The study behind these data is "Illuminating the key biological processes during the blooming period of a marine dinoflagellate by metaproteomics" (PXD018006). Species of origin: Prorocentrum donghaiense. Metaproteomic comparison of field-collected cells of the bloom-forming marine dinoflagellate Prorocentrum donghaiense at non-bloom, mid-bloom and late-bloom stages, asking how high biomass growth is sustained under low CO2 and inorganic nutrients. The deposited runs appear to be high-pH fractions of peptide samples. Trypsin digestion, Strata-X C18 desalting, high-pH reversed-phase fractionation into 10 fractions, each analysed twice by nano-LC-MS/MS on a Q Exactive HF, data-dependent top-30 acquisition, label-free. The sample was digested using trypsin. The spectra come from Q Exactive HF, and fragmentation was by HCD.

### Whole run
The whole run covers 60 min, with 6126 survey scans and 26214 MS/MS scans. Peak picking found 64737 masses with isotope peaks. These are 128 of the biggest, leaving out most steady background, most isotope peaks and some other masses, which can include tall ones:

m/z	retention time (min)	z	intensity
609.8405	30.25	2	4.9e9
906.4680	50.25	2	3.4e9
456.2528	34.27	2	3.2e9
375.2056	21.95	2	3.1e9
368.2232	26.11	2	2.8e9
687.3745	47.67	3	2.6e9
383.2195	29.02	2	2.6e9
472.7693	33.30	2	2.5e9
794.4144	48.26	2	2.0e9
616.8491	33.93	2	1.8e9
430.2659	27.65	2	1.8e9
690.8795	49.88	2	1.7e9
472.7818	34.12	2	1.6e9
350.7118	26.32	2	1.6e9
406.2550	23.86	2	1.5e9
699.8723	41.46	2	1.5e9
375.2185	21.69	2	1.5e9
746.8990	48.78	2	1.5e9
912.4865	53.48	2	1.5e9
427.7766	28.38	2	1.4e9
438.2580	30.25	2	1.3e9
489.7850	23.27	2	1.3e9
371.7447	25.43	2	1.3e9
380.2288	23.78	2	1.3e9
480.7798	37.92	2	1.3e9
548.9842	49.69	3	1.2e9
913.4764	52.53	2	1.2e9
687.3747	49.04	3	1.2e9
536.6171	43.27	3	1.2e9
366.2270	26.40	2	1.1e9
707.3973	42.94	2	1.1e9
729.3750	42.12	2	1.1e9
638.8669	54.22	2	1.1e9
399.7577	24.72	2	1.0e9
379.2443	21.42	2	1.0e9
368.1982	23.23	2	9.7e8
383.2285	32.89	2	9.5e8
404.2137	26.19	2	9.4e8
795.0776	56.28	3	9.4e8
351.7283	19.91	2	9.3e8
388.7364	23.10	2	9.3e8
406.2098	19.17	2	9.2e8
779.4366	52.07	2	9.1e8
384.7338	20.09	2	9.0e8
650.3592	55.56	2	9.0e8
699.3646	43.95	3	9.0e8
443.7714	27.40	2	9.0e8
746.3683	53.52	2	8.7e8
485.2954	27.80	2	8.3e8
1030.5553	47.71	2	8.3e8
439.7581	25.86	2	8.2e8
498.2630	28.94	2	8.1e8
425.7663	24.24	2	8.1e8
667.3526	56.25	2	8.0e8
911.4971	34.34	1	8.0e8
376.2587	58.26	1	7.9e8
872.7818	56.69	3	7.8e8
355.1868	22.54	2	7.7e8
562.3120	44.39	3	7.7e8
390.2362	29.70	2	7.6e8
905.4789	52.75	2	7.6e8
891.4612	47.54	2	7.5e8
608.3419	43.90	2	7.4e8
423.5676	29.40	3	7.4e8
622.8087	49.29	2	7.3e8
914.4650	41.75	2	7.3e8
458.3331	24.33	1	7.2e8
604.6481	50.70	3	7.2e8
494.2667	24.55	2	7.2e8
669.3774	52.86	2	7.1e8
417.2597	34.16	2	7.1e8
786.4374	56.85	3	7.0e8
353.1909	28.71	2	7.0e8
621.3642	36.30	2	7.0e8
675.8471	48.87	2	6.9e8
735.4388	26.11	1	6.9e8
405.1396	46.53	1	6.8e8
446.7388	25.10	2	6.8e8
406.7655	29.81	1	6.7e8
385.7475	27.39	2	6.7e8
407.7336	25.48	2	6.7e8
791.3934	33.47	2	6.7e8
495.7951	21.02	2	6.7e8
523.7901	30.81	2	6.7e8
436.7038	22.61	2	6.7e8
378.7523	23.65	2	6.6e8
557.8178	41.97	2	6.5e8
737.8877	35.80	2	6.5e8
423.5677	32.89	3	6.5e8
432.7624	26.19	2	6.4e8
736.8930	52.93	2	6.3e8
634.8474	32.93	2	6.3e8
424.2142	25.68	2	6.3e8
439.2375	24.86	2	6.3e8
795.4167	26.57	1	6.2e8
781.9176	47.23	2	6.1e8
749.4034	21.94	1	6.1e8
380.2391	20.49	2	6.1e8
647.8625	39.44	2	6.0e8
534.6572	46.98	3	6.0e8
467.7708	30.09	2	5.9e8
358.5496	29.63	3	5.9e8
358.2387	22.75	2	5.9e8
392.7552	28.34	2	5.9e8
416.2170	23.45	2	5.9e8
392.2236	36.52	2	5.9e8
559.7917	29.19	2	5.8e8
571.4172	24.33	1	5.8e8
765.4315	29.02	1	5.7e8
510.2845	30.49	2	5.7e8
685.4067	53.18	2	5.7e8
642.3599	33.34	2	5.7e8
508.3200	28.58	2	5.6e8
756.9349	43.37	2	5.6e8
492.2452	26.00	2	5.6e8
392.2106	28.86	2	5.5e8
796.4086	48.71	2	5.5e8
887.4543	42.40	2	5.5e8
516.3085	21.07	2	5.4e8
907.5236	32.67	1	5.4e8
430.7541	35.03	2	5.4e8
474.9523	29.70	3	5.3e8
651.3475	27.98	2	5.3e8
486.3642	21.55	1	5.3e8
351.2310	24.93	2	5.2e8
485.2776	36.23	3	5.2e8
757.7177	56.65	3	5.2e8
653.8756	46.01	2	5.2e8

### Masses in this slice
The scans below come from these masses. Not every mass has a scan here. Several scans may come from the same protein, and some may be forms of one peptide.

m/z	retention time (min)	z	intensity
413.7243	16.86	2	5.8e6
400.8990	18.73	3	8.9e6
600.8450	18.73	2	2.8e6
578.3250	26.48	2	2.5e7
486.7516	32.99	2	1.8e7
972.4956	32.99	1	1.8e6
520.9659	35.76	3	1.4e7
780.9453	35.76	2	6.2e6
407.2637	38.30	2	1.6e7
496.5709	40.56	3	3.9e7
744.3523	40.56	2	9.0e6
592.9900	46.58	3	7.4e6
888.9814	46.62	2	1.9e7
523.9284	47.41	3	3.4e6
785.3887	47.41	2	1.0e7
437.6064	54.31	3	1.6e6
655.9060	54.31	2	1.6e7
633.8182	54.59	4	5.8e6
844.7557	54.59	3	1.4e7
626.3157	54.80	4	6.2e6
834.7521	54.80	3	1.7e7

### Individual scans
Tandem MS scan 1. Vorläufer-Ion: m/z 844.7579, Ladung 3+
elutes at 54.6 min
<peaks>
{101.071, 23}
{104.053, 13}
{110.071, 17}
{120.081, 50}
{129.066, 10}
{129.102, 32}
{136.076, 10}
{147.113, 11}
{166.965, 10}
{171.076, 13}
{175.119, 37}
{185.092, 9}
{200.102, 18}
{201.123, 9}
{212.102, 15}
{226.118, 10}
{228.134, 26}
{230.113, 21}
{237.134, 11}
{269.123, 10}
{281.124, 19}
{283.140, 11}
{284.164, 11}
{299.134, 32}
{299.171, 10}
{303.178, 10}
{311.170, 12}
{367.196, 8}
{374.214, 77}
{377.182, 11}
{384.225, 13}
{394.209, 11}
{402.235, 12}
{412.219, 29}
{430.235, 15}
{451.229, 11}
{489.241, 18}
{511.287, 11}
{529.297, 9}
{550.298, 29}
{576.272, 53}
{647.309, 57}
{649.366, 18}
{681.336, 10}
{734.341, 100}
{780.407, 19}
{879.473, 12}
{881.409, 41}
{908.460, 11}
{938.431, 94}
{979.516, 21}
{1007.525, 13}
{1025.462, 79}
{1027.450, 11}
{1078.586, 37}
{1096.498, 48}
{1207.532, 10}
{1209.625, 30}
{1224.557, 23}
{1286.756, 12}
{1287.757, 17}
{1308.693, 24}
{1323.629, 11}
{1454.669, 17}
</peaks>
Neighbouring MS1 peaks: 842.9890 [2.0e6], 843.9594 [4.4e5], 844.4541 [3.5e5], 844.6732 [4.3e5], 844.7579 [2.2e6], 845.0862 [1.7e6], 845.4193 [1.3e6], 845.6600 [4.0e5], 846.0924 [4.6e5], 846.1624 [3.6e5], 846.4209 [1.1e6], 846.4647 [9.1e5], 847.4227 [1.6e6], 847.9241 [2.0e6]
Call: GATSLVEALHVMVQASGFSASDAQR
Confidence in the match: high, 99%
Lower-ranked matches: n/a
What each peak is:
ion	m/z
a2	101.071
immonium M	104.053
immonium H	110.071
immonium F	120.081
b2	129.066
y1	175.119
QA internal	200.102
SL internal	201.123
b3-H2O	212.102
VQ internal	228.134
b3	230.113
HV internal	237.134
b4-H2O	299.134
VQA internal	299.171
y2	303.178
y3	374.214
b5-H2O	412.219
EALH internal	451.229
y4	489.241
b6-H2O	511.287
b6	529.297
y5	576.272
y6	647.309
y7	734.341
y8	881.409
y9	938.431
b10	979.516
y10	1025.462
b11	1078.586
y11	1096.498
y12-NH3	1207.532
b12	1209.625
y12	1224.557
b13	1308.693
y13	1323.629
y14	1454.669

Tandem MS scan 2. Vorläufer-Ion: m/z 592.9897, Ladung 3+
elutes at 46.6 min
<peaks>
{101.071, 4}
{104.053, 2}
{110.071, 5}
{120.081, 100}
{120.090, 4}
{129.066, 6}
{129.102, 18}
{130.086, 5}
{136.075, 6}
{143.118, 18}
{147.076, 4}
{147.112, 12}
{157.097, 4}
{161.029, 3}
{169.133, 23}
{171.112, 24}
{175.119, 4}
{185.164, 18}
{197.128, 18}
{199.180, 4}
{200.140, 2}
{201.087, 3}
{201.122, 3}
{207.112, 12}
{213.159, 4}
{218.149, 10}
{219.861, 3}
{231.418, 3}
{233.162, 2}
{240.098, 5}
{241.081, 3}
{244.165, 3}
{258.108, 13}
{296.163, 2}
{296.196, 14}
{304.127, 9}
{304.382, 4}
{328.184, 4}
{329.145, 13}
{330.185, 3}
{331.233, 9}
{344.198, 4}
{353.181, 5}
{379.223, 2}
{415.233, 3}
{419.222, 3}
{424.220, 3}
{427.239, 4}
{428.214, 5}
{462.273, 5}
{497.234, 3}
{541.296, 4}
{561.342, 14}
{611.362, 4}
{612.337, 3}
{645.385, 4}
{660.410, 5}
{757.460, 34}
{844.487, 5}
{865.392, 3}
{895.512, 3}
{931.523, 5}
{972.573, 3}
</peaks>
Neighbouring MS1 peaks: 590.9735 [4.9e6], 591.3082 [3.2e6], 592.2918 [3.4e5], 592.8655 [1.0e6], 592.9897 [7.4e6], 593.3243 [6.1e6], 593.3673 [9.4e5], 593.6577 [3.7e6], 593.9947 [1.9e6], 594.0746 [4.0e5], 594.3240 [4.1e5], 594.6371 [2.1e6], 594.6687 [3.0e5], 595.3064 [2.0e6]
Call: VAEQIASFSSPVVMLAK
Confidence in the match: high, 99%
Lower-ranked matches: n/a
What each peak is:
ion	m/z
immonium Q	101.071
immonium M	104.053
immonium F	120.081
y1-H2O	129.102
y1-NH3	130.086
a2	143.118
y1	147.112
PV-CO internal	169.133
b2	171.112
PV internal	197.128
y2-H2O	200.140
AE internal	201.087
y2-NH3	201.122
y2	218.149
EQ-H2O internal	240.098
EQ internal	258.108
PVV internal	296.196
AEQ internal	329.145
VVM internal	330.185
y3	331.233
VML internal	344.198
VMLA internal	415.233
PVVM internal	427.239
b4	428.214
y4	462.273
b5	541.296
y5	561.342
b6	612.337
y6	660.410
y7	757.460
y8	844.487
y9	931.523

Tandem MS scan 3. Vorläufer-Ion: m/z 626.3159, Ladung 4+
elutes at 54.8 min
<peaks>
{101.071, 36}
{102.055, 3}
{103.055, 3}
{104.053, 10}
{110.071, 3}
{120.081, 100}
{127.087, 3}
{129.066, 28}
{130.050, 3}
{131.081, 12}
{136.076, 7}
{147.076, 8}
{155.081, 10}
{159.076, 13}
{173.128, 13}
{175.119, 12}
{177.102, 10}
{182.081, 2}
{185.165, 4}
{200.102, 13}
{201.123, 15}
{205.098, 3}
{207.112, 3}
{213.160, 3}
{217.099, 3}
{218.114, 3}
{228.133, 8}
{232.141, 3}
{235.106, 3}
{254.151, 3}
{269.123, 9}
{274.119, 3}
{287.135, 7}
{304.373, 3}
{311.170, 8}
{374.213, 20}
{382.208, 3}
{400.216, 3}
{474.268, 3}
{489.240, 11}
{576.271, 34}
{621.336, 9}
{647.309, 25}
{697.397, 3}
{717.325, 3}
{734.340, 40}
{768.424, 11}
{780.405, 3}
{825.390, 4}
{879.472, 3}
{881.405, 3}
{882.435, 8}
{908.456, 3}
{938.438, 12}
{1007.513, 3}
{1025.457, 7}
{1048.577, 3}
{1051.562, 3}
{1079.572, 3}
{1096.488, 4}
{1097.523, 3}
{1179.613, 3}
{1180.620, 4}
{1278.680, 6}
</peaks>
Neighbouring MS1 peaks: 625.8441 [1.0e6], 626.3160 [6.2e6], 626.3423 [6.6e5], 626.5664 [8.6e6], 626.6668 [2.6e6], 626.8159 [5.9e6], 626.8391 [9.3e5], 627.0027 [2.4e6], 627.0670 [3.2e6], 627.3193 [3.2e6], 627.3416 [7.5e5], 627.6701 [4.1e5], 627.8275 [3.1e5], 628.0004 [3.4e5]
Call: GAAGLVE[Methyl]ALH[Oxidation]VMVQASGFSASDAQR
Confidence in the match: low, 50%
Lower-ranked matches: GAAGLVE[Methyl]ALHVM[Oxidation]VQASGFSASDAQR [very low, 35%]
These differ only in where the modification sits.
What each peak is (top candidate):
ion	m/z
a2	101.071
immonium M	104.053
immonium H	110.071
immonium F	120.081
b2	129.066
AS-CO internal	131.081
AS internal	159.076
y1	175.119
GF-CO internal	177.102
LV-CO internal	185.165
b3	200.102
GF internal	205.098
FS-CO internal	207.112
LV internal	213.160
VQ internal	228.133
FS internal	235.106
QAS-H2O internal	269.123
QAS internal	287.135
y3	374.213
y4	489.240
y5	576.271
y6	647.309
y7	734.340
y8	881.405
y9	938.438
b21^2+	1007.513
y10	1025.457
b11	1048.577
y11	1096.488
b12	1179.613
b12 isotope	1180.620
b13	1278.680

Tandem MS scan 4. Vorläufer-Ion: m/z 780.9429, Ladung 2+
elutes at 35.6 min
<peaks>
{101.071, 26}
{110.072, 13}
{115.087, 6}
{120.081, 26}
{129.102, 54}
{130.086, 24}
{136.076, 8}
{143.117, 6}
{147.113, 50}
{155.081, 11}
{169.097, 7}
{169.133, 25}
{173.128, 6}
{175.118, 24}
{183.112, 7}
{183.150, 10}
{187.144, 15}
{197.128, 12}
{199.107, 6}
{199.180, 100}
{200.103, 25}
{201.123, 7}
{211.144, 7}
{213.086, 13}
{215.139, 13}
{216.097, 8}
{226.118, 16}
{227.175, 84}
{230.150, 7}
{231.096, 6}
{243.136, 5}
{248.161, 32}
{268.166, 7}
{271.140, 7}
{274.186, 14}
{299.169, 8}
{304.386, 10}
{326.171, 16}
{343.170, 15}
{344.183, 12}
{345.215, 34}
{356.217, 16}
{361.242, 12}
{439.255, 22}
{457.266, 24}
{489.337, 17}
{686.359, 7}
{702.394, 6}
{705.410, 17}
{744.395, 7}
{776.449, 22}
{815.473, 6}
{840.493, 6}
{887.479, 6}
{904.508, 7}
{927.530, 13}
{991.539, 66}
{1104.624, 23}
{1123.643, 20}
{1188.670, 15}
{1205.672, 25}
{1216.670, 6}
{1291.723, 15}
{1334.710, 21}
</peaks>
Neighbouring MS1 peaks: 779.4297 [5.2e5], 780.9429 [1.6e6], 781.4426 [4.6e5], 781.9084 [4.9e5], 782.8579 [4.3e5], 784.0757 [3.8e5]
Call: LLETLSQATDKLTK
Confidence in the match: high, 99%
Lower-ranked matches: n/a
What each peak is:
ion	m/z
immonium Q	101.071
y1-H2O	129.102
y1-NH3	130.086
y1	147.113
LS-CO internal	173.128
LS-H2O internal	183.112
TL-CO internal	187.144
TL-H2O internal	197.128
a2	199.180
QA internal	200.103
LS internal	201.123
ET-H2O internal	213.086
TL internal	215.139
SQ internal	216.097
b2	227.175
y2-H2O	230.150
ET internal	231.096
y2	248.161
LET-H2O internal	326.171
LET internal	344.183
b3	356.217
y3	361.242
b4-H2O	439.255
b4	457.266
y4	489.337
y6	705.410
y7	776.449
y8-NH3	887.479
y8	904.508
y9	991.539
y10	1104.624
y11	1205.672
y12	1334.710

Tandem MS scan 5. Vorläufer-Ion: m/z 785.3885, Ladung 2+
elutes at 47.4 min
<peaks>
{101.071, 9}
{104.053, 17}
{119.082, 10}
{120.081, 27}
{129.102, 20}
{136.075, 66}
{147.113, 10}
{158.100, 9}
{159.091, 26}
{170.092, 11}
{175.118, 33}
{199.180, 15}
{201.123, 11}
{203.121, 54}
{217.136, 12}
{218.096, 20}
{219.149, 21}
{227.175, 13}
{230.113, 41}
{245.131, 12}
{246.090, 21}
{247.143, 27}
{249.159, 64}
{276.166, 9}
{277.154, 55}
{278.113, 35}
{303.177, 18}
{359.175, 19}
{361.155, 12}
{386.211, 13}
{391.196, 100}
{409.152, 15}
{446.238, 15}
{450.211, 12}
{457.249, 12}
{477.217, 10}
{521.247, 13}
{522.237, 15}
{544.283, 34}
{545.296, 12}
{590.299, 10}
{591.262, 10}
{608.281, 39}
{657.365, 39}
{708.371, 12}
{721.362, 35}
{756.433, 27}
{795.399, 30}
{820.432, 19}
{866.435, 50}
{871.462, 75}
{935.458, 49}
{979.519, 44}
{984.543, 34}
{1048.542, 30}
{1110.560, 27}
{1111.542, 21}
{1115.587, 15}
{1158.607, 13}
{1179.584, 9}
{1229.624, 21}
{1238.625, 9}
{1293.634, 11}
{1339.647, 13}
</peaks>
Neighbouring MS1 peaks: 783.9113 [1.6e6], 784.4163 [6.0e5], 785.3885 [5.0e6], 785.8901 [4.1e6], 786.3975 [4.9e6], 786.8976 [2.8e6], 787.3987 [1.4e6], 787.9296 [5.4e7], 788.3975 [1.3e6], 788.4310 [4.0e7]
Call: MVTQMLASYLEQR
Confidence in the match: high, 99%
Lower-ranked matches: n/a
What each peak is:
ion	m/z
immonium Q	101.071
immonium M	104.053
immonium Y	136.075
y1	175.118
a2	203.121
y2	303.177
TQM internal	361.155
b5	591.262
y5	708.371
y6	795.399
y7	866.435
y8	979.519
y9	1110.560
y10	1238.625

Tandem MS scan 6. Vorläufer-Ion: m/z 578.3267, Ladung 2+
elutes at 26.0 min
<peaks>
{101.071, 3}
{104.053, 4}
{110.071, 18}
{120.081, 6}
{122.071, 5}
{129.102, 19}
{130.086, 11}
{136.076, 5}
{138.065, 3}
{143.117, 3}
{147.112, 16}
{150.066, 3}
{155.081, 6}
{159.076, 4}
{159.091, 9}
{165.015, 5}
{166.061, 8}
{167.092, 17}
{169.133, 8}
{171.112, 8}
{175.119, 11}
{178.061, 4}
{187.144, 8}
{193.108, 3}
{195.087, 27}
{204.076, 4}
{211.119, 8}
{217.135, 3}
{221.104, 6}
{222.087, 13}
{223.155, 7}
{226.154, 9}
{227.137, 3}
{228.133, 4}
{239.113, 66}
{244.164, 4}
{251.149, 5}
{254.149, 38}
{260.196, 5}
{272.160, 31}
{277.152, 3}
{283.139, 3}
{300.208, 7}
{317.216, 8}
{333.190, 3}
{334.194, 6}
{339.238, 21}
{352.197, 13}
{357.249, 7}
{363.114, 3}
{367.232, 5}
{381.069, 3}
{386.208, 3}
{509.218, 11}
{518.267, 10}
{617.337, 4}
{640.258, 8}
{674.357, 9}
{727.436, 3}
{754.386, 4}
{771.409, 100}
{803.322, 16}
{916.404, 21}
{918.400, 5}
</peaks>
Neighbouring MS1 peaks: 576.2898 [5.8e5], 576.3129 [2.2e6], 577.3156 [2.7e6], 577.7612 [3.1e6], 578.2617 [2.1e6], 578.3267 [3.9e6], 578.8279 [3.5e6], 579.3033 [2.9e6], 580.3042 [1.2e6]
Call: LGTIPGVGGTQR
Confidence in the match: high, 99%
Lower-ranked matches: n/a
What each peak is:
ion	m/z
immonium Q	101.071
a2	143.117
b2	171.112
y1	175.119
a3	244.164
b3-H2O	254.149
b3	272.160
b4-H2O	367.232
y8^2+	386.208
y5	518.267
y6	617.337
y7	674.357
y8-NH3	754.386
y8	771.409

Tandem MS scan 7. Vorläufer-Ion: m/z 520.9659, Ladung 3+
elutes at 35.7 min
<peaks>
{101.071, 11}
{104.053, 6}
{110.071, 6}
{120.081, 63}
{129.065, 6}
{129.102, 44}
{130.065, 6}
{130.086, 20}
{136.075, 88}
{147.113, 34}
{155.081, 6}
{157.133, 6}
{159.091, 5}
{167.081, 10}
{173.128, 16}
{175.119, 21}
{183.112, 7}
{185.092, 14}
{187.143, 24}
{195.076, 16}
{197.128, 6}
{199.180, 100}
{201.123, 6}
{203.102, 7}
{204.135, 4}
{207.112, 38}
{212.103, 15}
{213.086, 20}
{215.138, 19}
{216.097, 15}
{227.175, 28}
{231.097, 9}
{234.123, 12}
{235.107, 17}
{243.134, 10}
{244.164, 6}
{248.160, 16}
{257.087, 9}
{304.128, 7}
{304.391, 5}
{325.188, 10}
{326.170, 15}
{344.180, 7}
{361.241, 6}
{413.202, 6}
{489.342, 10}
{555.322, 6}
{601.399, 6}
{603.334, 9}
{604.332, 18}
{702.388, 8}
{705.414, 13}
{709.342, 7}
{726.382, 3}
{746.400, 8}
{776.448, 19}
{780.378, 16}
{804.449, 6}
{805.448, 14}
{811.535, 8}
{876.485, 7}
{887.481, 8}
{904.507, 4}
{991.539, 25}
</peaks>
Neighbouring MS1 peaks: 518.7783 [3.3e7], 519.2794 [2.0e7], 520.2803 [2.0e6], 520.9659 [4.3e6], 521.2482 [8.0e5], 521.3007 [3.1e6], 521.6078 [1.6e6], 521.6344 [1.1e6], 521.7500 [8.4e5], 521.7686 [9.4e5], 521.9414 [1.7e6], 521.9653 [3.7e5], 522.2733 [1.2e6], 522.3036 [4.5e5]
The same neutral mass as scan 4, in a different charge state and at about the same time. Recurring here: that scan's y1, y2, y3, y4, y6, y7, y8 and y9.
Call: LLETLSQATDKLTK
Confidence in the match: high, 99%
Lower-ranked matches: n/a
What each peak is:
ion	m/z
immonium Q	101.071
y1-H2O	129.102
y1-NH3	130.086
y1	147.113
a2	199.180
b2	227.175
y2	248.160
LET-H2O internal	326.170
LET internal	344.180
y3	361.241
y4	489.342
y11^2+	603.334
y6	705.414
y7	776.448
y8-NH3	887.481
y8	904.507
y9	991.539

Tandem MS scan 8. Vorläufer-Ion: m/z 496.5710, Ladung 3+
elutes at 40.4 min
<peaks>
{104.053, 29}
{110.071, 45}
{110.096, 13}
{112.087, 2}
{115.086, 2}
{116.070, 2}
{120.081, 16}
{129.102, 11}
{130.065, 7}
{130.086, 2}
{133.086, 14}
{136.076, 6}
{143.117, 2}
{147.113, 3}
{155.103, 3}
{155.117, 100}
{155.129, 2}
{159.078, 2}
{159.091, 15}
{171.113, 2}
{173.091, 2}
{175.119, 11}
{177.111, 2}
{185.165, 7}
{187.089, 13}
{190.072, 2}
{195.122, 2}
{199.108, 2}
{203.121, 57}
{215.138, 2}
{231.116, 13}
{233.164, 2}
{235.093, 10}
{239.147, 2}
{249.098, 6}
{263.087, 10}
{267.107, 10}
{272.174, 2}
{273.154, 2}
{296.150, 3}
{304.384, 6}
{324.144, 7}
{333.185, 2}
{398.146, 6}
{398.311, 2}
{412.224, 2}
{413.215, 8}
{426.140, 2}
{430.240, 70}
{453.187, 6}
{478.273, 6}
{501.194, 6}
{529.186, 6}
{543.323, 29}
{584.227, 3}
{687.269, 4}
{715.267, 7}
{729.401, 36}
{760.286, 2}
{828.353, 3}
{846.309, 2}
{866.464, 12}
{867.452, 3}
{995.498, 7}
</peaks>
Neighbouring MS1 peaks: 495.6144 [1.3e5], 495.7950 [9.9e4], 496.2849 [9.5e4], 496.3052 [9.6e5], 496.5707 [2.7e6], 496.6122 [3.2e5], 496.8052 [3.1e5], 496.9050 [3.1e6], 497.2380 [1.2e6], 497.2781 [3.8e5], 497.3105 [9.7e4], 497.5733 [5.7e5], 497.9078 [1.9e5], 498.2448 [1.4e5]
Call: VMMMEHWIPTGR
Confidence in the match: high, 99%
Lower-ranked matches: n/a
What each peak is:
ion	m/z
immonium M	104.053
immonium H	110.071
immonium R-NH3	112.087
immonium W	159.091
PT-CO internal	171.113
y1	175.119
PT internal	199.108
a2	203.121
b2	231.116
MM-CO internal	235.093
EH-H2O internal	249.098
MM internal	263.087
EH internal	267.107
HW-CO internal	296.150
HW internal	324.144
y3	333.185
MEH internal	398.146
y4-H2O	412.224
y4-NH3	413.215
y4	430.240
EHW internal	453.187
MMEH internal	529.186
y5	543.323
MEHW internal	584.227
y6	729.401
y7	866.464
y8	995.498

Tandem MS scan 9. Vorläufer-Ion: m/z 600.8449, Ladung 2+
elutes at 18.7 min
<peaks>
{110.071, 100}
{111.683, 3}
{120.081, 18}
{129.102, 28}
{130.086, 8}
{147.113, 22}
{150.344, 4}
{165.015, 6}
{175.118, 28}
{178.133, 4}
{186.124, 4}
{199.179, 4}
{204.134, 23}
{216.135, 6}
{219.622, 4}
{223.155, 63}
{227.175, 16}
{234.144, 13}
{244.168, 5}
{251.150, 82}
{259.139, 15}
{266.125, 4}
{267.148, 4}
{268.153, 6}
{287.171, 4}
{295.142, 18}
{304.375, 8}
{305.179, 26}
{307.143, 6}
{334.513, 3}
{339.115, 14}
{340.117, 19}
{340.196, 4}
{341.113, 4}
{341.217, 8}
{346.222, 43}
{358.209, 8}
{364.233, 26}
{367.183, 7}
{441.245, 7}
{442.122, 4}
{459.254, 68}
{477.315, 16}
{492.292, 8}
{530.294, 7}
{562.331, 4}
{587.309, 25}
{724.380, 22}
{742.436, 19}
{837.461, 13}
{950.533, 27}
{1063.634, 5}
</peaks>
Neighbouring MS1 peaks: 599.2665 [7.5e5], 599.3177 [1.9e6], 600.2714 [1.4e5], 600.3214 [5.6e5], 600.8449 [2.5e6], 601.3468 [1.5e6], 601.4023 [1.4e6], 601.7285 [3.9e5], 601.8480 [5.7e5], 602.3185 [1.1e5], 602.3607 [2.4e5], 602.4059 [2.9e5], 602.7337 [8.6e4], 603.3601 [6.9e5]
Call: HLLLHGAPGTGK
Confidence in the match: high, 99%
Lower-ranked matches: n/a
What each peak is:
ion	m/z
immonium H	110.071
y1-H2O	129.102
y1-NH3	130.086
y1	147.113
y2-H2O	186.124
LL-CO internal	199.179
y2	204.134
a2	223.155
LL internal	227.175
b2	251.150
HGA internal	266.125
y3-H2O	287.171
y3	305.179
b3-H2O	346.222
b3	364.233
y5-H2O	441.245
y5	459.254
b4	477.315
y6	530.294
y7	587.309
y8	724.380
b7	742.436
y9	837.461
y10	950.533
y11	1063.634

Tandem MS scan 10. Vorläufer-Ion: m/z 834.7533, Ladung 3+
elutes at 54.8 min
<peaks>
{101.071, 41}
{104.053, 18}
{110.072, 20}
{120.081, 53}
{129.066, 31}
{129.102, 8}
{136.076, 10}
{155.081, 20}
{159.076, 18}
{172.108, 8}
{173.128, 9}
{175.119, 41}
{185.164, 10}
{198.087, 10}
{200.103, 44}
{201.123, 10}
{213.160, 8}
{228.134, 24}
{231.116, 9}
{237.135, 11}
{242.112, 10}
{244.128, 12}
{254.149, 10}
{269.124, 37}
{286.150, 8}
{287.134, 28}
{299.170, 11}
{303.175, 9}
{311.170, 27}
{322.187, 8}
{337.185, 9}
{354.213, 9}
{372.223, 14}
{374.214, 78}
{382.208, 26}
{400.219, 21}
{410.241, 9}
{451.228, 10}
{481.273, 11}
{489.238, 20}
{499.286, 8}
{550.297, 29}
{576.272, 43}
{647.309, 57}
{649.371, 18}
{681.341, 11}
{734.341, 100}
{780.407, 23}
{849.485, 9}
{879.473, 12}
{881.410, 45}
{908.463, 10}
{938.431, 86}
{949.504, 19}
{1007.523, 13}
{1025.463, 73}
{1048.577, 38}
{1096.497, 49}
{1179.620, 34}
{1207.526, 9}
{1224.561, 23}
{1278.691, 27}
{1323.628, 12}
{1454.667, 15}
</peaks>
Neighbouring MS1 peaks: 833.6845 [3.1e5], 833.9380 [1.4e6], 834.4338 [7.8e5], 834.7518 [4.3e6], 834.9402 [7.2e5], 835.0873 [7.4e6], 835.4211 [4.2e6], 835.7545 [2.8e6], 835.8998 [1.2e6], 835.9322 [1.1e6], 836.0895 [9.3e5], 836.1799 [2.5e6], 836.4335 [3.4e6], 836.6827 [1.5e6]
Call: GAAGLVE[Methyl]ALH[Oxidation]VMVQASGFSASDAQR
Confidence in the match: fairly high, 90%
Lower-ranked matches: n/a
What each peak is:
ion	m/z
a2	101.071
immonium M	104.053
immonium H	110.072
immonium F	120.081
b2	129.066
AS internal	159.076
a3	172.108
y1	175.119
LV-CO internal	185.164
b3	200.103
LV internal	213.160
VQ internal	228.134
VM internal	231.116
QAS-H2O internal	269.124
y2-NH3	286.150
QAS internal	287.134
VQA internal	299.170
y2	303.175
y3	374.214
y4	489.238
y5	576.272
y6	647.309
y7	734.341
y8	881.410
y9	938.431
b10	949.504
y10	1025.463
b11	1048.577
y11	1096.497
b12	1179.620
y12-NH3	1207.526
y12	1224.561
b13	1278.691
y13	1323.628
y14	1454.667

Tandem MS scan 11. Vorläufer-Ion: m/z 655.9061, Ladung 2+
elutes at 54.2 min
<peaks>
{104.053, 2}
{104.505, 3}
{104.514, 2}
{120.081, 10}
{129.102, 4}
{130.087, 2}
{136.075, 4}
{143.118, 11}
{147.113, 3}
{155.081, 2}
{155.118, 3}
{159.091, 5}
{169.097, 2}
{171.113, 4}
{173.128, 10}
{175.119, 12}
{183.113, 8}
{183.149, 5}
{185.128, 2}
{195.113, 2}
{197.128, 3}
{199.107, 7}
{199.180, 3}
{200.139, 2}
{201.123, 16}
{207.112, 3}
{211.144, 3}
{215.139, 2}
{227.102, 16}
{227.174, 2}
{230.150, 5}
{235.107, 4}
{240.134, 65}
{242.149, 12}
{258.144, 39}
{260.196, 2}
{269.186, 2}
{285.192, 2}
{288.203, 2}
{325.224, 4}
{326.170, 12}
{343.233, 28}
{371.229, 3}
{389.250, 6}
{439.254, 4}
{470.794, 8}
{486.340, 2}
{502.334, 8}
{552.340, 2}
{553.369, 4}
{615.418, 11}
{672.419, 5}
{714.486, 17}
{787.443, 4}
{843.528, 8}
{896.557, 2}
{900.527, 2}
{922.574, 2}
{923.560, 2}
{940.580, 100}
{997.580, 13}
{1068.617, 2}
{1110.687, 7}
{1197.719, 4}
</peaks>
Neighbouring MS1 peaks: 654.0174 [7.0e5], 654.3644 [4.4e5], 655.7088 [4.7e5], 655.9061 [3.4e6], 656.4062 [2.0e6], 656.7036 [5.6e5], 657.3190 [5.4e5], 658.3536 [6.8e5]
Call: LSGLPEVLLTLR
Confidence in the match: high, 99%
Lower-ranked matches: n/a
What each peak is:
ion	m/z
GL-CO internal	143.118
GL internal	171.113
a2	173.128
y1	175.119
b2-H2O	183.113
LP-CO internal	183.149
LT-H2O internal	197.128
PE-CO internal	199.107
LL-CO internal	199.180
b2	201.123
LP internal	211.144
LT internal	215.139
PE internal	227.102
LL internal	227.174
a3	230.150
b3-H2O	240.134
b3	258.144
y2	288.203
PEV internal	326.170
a4	343.233
b4	371.229
y3	389.250
LPEV internal	439.254
y8^2+	470.794
y4	502.334
PEVLL internal	552.340
y5	615.418
y6	714.486
y7	843.528
y8-NH3	923.560
y8	940.580
y10	1110.687
y11	1197.719

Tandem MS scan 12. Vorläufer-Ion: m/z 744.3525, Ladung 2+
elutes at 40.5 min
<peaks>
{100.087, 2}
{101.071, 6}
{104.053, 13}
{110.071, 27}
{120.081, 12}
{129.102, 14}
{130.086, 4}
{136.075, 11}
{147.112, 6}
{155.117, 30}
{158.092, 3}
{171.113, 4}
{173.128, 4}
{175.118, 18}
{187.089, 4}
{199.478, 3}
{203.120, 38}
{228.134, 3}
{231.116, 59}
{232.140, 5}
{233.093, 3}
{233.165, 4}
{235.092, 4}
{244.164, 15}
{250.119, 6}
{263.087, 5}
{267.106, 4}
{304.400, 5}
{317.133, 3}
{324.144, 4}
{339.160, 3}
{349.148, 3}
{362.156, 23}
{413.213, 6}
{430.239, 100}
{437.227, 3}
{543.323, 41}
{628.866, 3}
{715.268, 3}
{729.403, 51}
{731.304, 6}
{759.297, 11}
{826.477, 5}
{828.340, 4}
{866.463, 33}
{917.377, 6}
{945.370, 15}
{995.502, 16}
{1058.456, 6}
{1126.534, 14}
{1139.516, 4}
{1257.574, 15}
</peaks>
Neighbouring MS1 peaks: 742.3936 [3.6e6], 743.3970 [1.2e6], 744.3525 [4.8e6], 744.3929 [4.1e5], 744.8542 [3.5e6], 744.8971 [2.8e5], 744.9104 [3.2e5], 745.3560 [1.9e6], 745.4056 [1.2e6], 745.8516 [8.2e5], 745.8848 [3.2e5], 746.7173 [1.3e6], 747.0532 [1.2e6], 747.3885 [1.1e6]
The same neutral mass as scan 8, in a different charge state and at about the same time. The peaks in common include scan 8's b2, y1, y4, y5, y6, y7 and y8.
Call: VMMMEHWIPTGR
Confidence in the match: high, 99%
Lower-ranked matches: n/a
What each peak is:
ion	m/z
immonium M	104.053
immonium H	110.071
y1-NH3	158.092
y1	175.118
a2	203.120
b2	231.116
y2	232.140
MM-CO internal	235.092
MM internal	263.087
EH internal	267.106
HW internal	324.144
b3	362.156
y4-NH3	413.213
y4	430.239
HWI internal	437.227
y5	543.323
y6	729.403
a6	731.304
b6	759.297
y7	866.463
a7	917.377
b7	945.370
y8	995.502
b8	1058.456
y9	1126.534
y10	1257.574

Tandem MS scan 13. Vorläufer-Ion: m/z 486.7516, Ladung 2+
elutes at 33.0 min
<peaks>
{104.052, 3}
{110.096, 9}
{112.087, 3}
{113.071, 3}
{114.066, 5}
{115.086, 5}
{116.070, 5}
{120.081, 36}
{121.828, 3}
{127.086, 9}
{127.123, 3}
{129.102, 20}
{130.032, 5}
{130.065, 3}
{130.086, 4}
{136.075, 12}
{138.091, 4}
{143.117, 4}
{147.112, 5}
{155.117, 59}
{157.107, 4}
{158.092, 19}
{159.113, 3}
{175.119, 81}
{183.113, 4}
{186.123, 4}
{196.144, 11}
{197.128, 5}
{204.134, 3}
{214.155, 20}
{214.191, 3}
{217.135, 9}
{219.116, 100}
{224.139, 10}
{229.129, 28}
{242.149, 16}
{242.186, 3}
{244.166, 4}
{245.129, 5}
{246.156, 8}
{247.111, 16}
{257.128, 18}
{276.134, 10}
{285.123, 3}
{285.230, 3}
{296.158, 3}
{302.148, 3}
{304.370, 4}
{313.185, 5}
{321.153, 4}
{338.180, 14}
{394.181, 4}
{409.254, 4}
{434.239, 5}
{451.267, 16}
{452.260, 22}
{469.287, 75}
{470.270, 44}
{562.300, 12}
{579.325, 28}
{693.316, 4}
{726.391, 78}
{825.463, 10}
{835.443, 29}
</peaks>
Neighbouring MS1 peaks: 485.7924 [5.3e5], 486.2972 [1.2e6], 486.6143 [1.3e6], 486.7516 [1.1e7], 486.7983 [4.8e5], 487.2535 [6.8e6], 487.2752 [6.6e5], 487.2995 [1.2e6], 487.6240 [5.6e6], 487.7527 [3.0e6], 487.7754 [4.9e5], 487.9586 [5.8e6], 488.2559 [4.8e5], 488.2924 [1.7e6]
Call: M[Oxidation]VFQLYR
Confidence in the match: high, 99%
Lower-ranked matches: n/a
What each peak is:
ion	m/z
immonium M	104.052
immonium R-NH3	112.087
immonium F	120.081
immonium Y	136.075
y1-H2O	157.107
y1-NH3	158.092
y1	175.119
b2-CH4SO	183.113
QL-CO internal	214.155
a2	219.116
QL internal	242.149
b2	247.111
FQ internal	276.134
y2-NH3	321.153
y2	338.180
b3	394.181
y3-NH3	434.239
y3	451.267
y4-NH3	562.300
y4	579.325
y5	726.391
y6	825.463

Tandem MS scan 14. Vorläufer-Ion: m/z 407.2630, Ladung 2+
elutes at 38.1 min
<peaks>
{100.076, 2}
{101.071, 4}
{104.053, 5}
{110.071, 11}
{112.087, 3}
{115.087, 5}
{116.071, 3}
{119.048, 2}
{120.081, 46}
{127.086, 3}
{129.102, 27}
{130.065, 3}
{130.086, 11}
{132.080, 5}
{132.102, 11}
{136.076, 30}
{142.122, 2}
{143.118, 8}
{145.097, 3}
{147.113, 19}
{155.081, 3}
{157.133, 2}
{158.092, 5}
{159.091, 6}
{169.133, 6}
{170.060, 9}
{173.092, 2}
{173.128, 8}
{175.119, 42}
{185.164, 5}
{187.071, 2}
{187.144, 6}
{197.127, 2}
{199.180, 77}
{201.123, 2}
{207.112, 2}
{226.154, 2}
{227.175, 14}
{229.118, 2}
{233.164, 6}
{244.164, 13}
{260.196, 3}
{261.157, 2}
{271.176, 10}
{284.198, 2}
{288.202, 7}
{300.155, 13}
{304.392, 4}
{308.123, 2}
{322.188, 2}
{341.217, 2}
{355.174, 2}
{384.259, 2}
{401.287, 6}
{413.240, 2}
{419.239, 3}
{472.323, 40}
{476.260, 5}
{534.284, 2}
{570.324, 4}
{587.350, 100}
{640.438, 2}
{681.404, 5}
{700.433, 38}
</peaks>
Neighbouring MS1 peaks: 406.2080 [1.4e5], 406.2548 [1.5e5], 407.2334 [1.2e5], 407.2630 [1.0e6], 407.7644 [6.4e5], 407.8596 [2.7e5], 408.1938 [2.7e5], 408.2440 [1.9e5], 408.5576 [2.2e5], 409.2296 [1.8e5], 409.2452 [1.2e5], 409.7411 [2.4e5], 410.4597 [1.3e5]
Call: LLDALLR
Confidence in the match: low, 50%
Lower-ranked matches: LIDAILR [low, 50%]
Mass alone cannot separate the I and L versions.
What each peak is (top candidate):
ion	m/z
immonium R-NH3	112.087
y1-NH3	158.092
y1	175.119
DA internal	187.071
a2	199.180
LD-CO internal	201.123
b2	227.175
LD internal	229.118
y2-NH3	271.176
y2	288.202
LDA internal	300.155
y3-NH3	384.259
y3	401.287
b4	413.240
y4	472.323
y5-NH3	570.324
y5	587.350
y6	700.433

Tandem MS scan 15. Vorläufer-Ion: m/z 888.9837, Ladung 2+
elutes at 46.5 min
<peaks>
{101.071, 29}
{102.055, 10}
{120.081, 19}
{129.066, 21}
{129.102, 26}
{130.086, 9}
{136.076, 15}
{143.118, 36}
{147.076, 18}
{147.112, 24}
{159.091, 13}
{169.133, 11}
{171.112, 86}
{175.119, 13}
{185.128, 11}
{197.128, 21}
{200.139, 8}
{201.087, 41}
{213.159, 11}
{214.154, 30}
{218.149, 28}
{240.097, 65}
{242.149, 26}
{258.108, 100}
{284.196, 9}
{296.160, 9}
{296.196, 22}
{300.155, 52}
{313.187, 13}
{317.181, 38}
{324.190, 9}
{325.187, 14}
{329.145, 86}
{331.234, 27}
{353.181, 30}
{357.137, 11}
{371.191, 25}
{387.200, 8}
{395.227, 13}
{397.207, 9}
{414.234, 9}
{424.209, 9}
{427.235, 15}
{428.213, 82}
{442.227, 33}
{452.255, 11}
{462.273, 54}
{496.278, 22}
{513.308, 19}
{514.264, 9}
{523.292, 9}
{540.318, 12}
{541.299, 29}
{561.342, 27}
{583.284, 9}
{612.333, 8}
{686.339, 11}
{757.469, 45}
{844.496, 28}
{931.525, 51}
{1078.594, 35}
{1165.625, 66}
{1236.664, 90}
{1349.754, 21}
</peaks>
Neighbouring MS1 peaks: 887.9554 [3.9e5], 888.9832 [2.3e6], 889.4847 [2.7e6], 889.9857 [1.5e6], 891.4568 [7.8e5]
Same neutral mass as scan 2, in a different charge state and at about the same time. Shared peaks include scan 2's y1, y2, y3, y4, y5, y7, y8 and y9.
Call: VAEQIASFSSPVVMLAK
Confidence in the match: high, 99%
Lower-ranked matches: n/a
What each peak is:
ion	m/z
immonium Q	101.071
immonium E	102.055
immonium F	120.081
y1-H2O	129.102
y1-NH3	130.086
a2	143.118
y1	147.112
PV-CO internal	169.133
b2	171.112
IA internal	185.128
PV internal	197.128
y2-H2O	200.139
AE internal	201.087
QI-CO internal	214.154
y2	218.149
EQ-H2O internal	240.097
QI internal	242.149
EQ internal	258.108
PVV internal	296.196
b3	300.155
QIA internal	313.187
AEQ internal	329.145
y3	331.234
EQI-H2O internal	353.181
EQI internal	371.191
y8-NH3^2+	414.234
PVVM internal	427.235
b4	428.213
AEQI internal	442.227
y4	462.273
b5-H2O	523.292
PVVML internal	540.318
b5	541.299
y5	561.342
b6	612.333
y7	757.469
y8	844.496
y9	931.525
y10	1078.594
y11	1165.625
y12	1236.664
y13	1349.754

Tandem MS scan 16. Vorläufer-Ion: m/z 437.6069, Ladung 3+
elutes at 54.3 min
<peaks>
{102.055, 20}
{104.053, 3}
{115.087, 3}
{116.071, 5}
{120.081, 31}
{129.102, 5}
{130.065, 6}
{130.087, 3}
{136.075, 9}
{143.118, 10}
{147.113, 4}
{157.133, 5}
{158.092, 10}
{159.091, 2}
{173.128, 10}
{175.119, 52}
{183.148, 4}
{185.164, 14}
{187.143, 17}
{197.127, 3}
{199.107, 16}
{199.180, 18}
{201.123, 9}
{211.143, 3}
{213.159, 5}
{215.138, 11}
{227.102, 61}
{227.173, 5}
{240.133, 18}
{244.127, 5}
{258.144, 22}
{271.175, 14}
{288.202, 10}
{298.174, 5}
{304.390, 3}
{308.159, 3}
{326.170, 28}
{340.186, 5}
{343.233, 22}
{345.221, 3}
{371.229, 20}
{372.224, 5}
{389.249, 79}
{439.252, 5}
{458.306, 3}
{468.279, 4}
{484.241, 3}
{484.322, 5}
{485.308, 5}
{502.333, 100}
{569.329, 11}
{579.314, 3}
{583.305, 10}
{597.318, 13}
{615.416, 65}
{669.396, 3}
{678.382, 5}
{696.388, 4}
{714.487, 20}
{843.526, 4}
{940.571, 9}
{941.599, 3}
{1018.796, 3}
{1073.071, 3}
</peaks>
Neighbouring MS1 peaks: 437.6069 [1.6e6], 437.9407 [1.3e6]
The same neutral mass as scan 11, at another charge and at about the same time. The peaks in common include that scan's y1, y2, y3, y4, y5, y6, y7 and y8.
Call: LSGLPEVLLTLR
Confidence in the match: high, 99%
Lower-ranked matches: n/a
What each peak is:
ion	m/z
immonium E	102.055
y1-NH3	158.092
a2	173.128
y1	175.119
LP-CO internal	183.148
VL-CO internal	185.164
LT-CO internal	187.143
LT-H2O internal	197.127
PE-CO internal	199.107
LL-CO internal	199.180
b2	201.123
LP internal	211.143
VL internal	213.159
LT internal	215.138
PE internal	227.102
LL internal	227.173
b3-H2O	240.133
b3	258.144
y2-NH3	271.175
y2	288.202
PEV-H2O internal	308.159
PEV internal	326.170
LPE internal	340.186
a4	343.233
b4	371.229
y3-NH3	372.224
y3	389.249
LPEV internal	439.252
b5	468.279
y4-H2O	484.322
y4-NH3	485.308
y4	502.333
a6	569.329
b6-H2O	579.314
b6	597.318
y5	615.416
b7-H2O	678.382
b7	696.388
y6	714.487
y7	843.526
y8	940.571

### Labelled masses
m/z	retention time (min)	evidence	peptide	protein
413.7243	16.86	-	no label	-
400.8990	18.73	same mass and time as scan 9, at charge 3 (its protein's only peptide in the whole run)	HLLLHGAPGTGK	ATPase AAA-type core domain-containing protein (A0ABN9X501) (rests on one peptide)
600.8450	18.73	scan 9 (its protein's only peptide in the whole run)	HLLLHGAPGTGK	ATPase AAA-type core domain-containing protein (A0ABN9X501) (rests on one peptide)
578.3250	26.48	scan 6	LGTIPGVGGTQR	Enoyl-CoA hydratase (A0ABN9SC49)
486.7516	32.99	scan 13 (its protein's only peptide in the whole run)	M[Oxidation]VFQLYR	Cysteine protease (A0ABN9TEK6) (rests on one peptide)
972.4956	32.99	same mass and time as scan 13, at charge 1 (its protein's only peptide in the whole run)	M[Oxidation]VFQLYR	Cysteine protease (A0ABN9TEK6) (rests on one peptide)
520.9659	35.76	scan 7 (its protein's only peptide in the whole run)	LLETLSQATDKLTK	Glutamine amidotransferase type-2 domain-containing protein (A0ABN9UEZ1) (rests on one peptide)
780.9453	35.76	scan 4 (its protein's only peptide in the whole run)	LLETLSQATDKLTK	Glutamine amidotransferase type-2 domain-containing protein (A0ABN9UEZ1) (rests on one peptide)
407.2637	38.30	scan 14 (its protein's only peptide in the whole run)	LLDALLR (I or L uncertain)	Uncharacterized protein (A0ABN9XL32) (rests on one peptide)
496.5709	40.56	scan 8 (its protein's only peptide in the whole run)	VMMMEHWIPTGR	FAD-binding PCMH-type domain-containing protein (A0ABN9R364) (rests on one peptide)
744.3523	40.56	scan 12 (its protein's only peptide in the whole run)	VMMMEHWIPTGR	FAD-binding PCMH-type domain-containing protein (A0ABN9R364) (rests on one peptide)
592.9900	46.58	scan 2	VAEQIASFSSPVVMLAK	Enoyl-CoA hydratase (A0ABN9SC49)
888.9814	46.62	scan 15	VAEQIASFSSPVVMLAK	Enoyl-CoA hydratase (A0ABN9SC49)
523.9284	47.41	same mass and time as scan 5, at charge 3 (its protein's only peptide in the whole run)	MVTQMLASYLEQR	EF-hand domain-containing protein (A0ABN9WY10) (rests on one peptide)
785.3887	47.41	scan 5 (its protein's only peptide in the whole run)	MVTQMLASYLEQR	EF-hand domain-containing protein (A0ABN9WY10) (rests on one peptide)
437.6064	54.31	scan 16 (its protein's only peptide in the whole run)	LSGLPEVLLTLR	MHD domain-containing protein (A0ABN9W2X1) (rests on one peptide)
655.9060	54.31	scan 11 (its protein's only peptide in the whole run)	LSGLPEVLLTLR	MHD domain-containing protein (A0ABN9W2X1) (rests on one peptide)
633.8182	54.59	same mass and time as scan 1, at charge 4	GATSLVEALHVMVQASGFSASDAQR	Uncharacterized protein (A0ABN9TIY2)
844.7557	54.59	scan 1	GATSLVEALHVMVQASGFSASDAQR	Uncharacterized protein (A0ABN9TIY2)
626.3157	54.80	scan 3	GAAGLVE[Methyl]ALH[Oxidation]VMVQASGFSASDAQR (site uncertain)	a variant or close relative of Uncharacterized protein (A0ABN9TIY2)
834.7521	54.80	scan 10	GAAGLVE[Methyl]ALH[Oxidation]VMVQASGFSASDAQR	a variant or close relative of Uncharacterized protein (A0ABN9TIY2)

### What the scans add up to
- Scans 1, 3 and 10: 2 peptides of Uncharacterized protein (PCOR1329_LOCUS39564, A0ABN9TIY2, Prorocentrum cordatum) or of its close relatives.
- Scans 2, 6 and 15: 2 peptides of Enoyl-CoA hydratase (PCOR1329_LOCUS27885, A0ABN9SC49, Prorocentrum cordatum). These scans cover residues 63-74 and 121-137 of its 154 residues.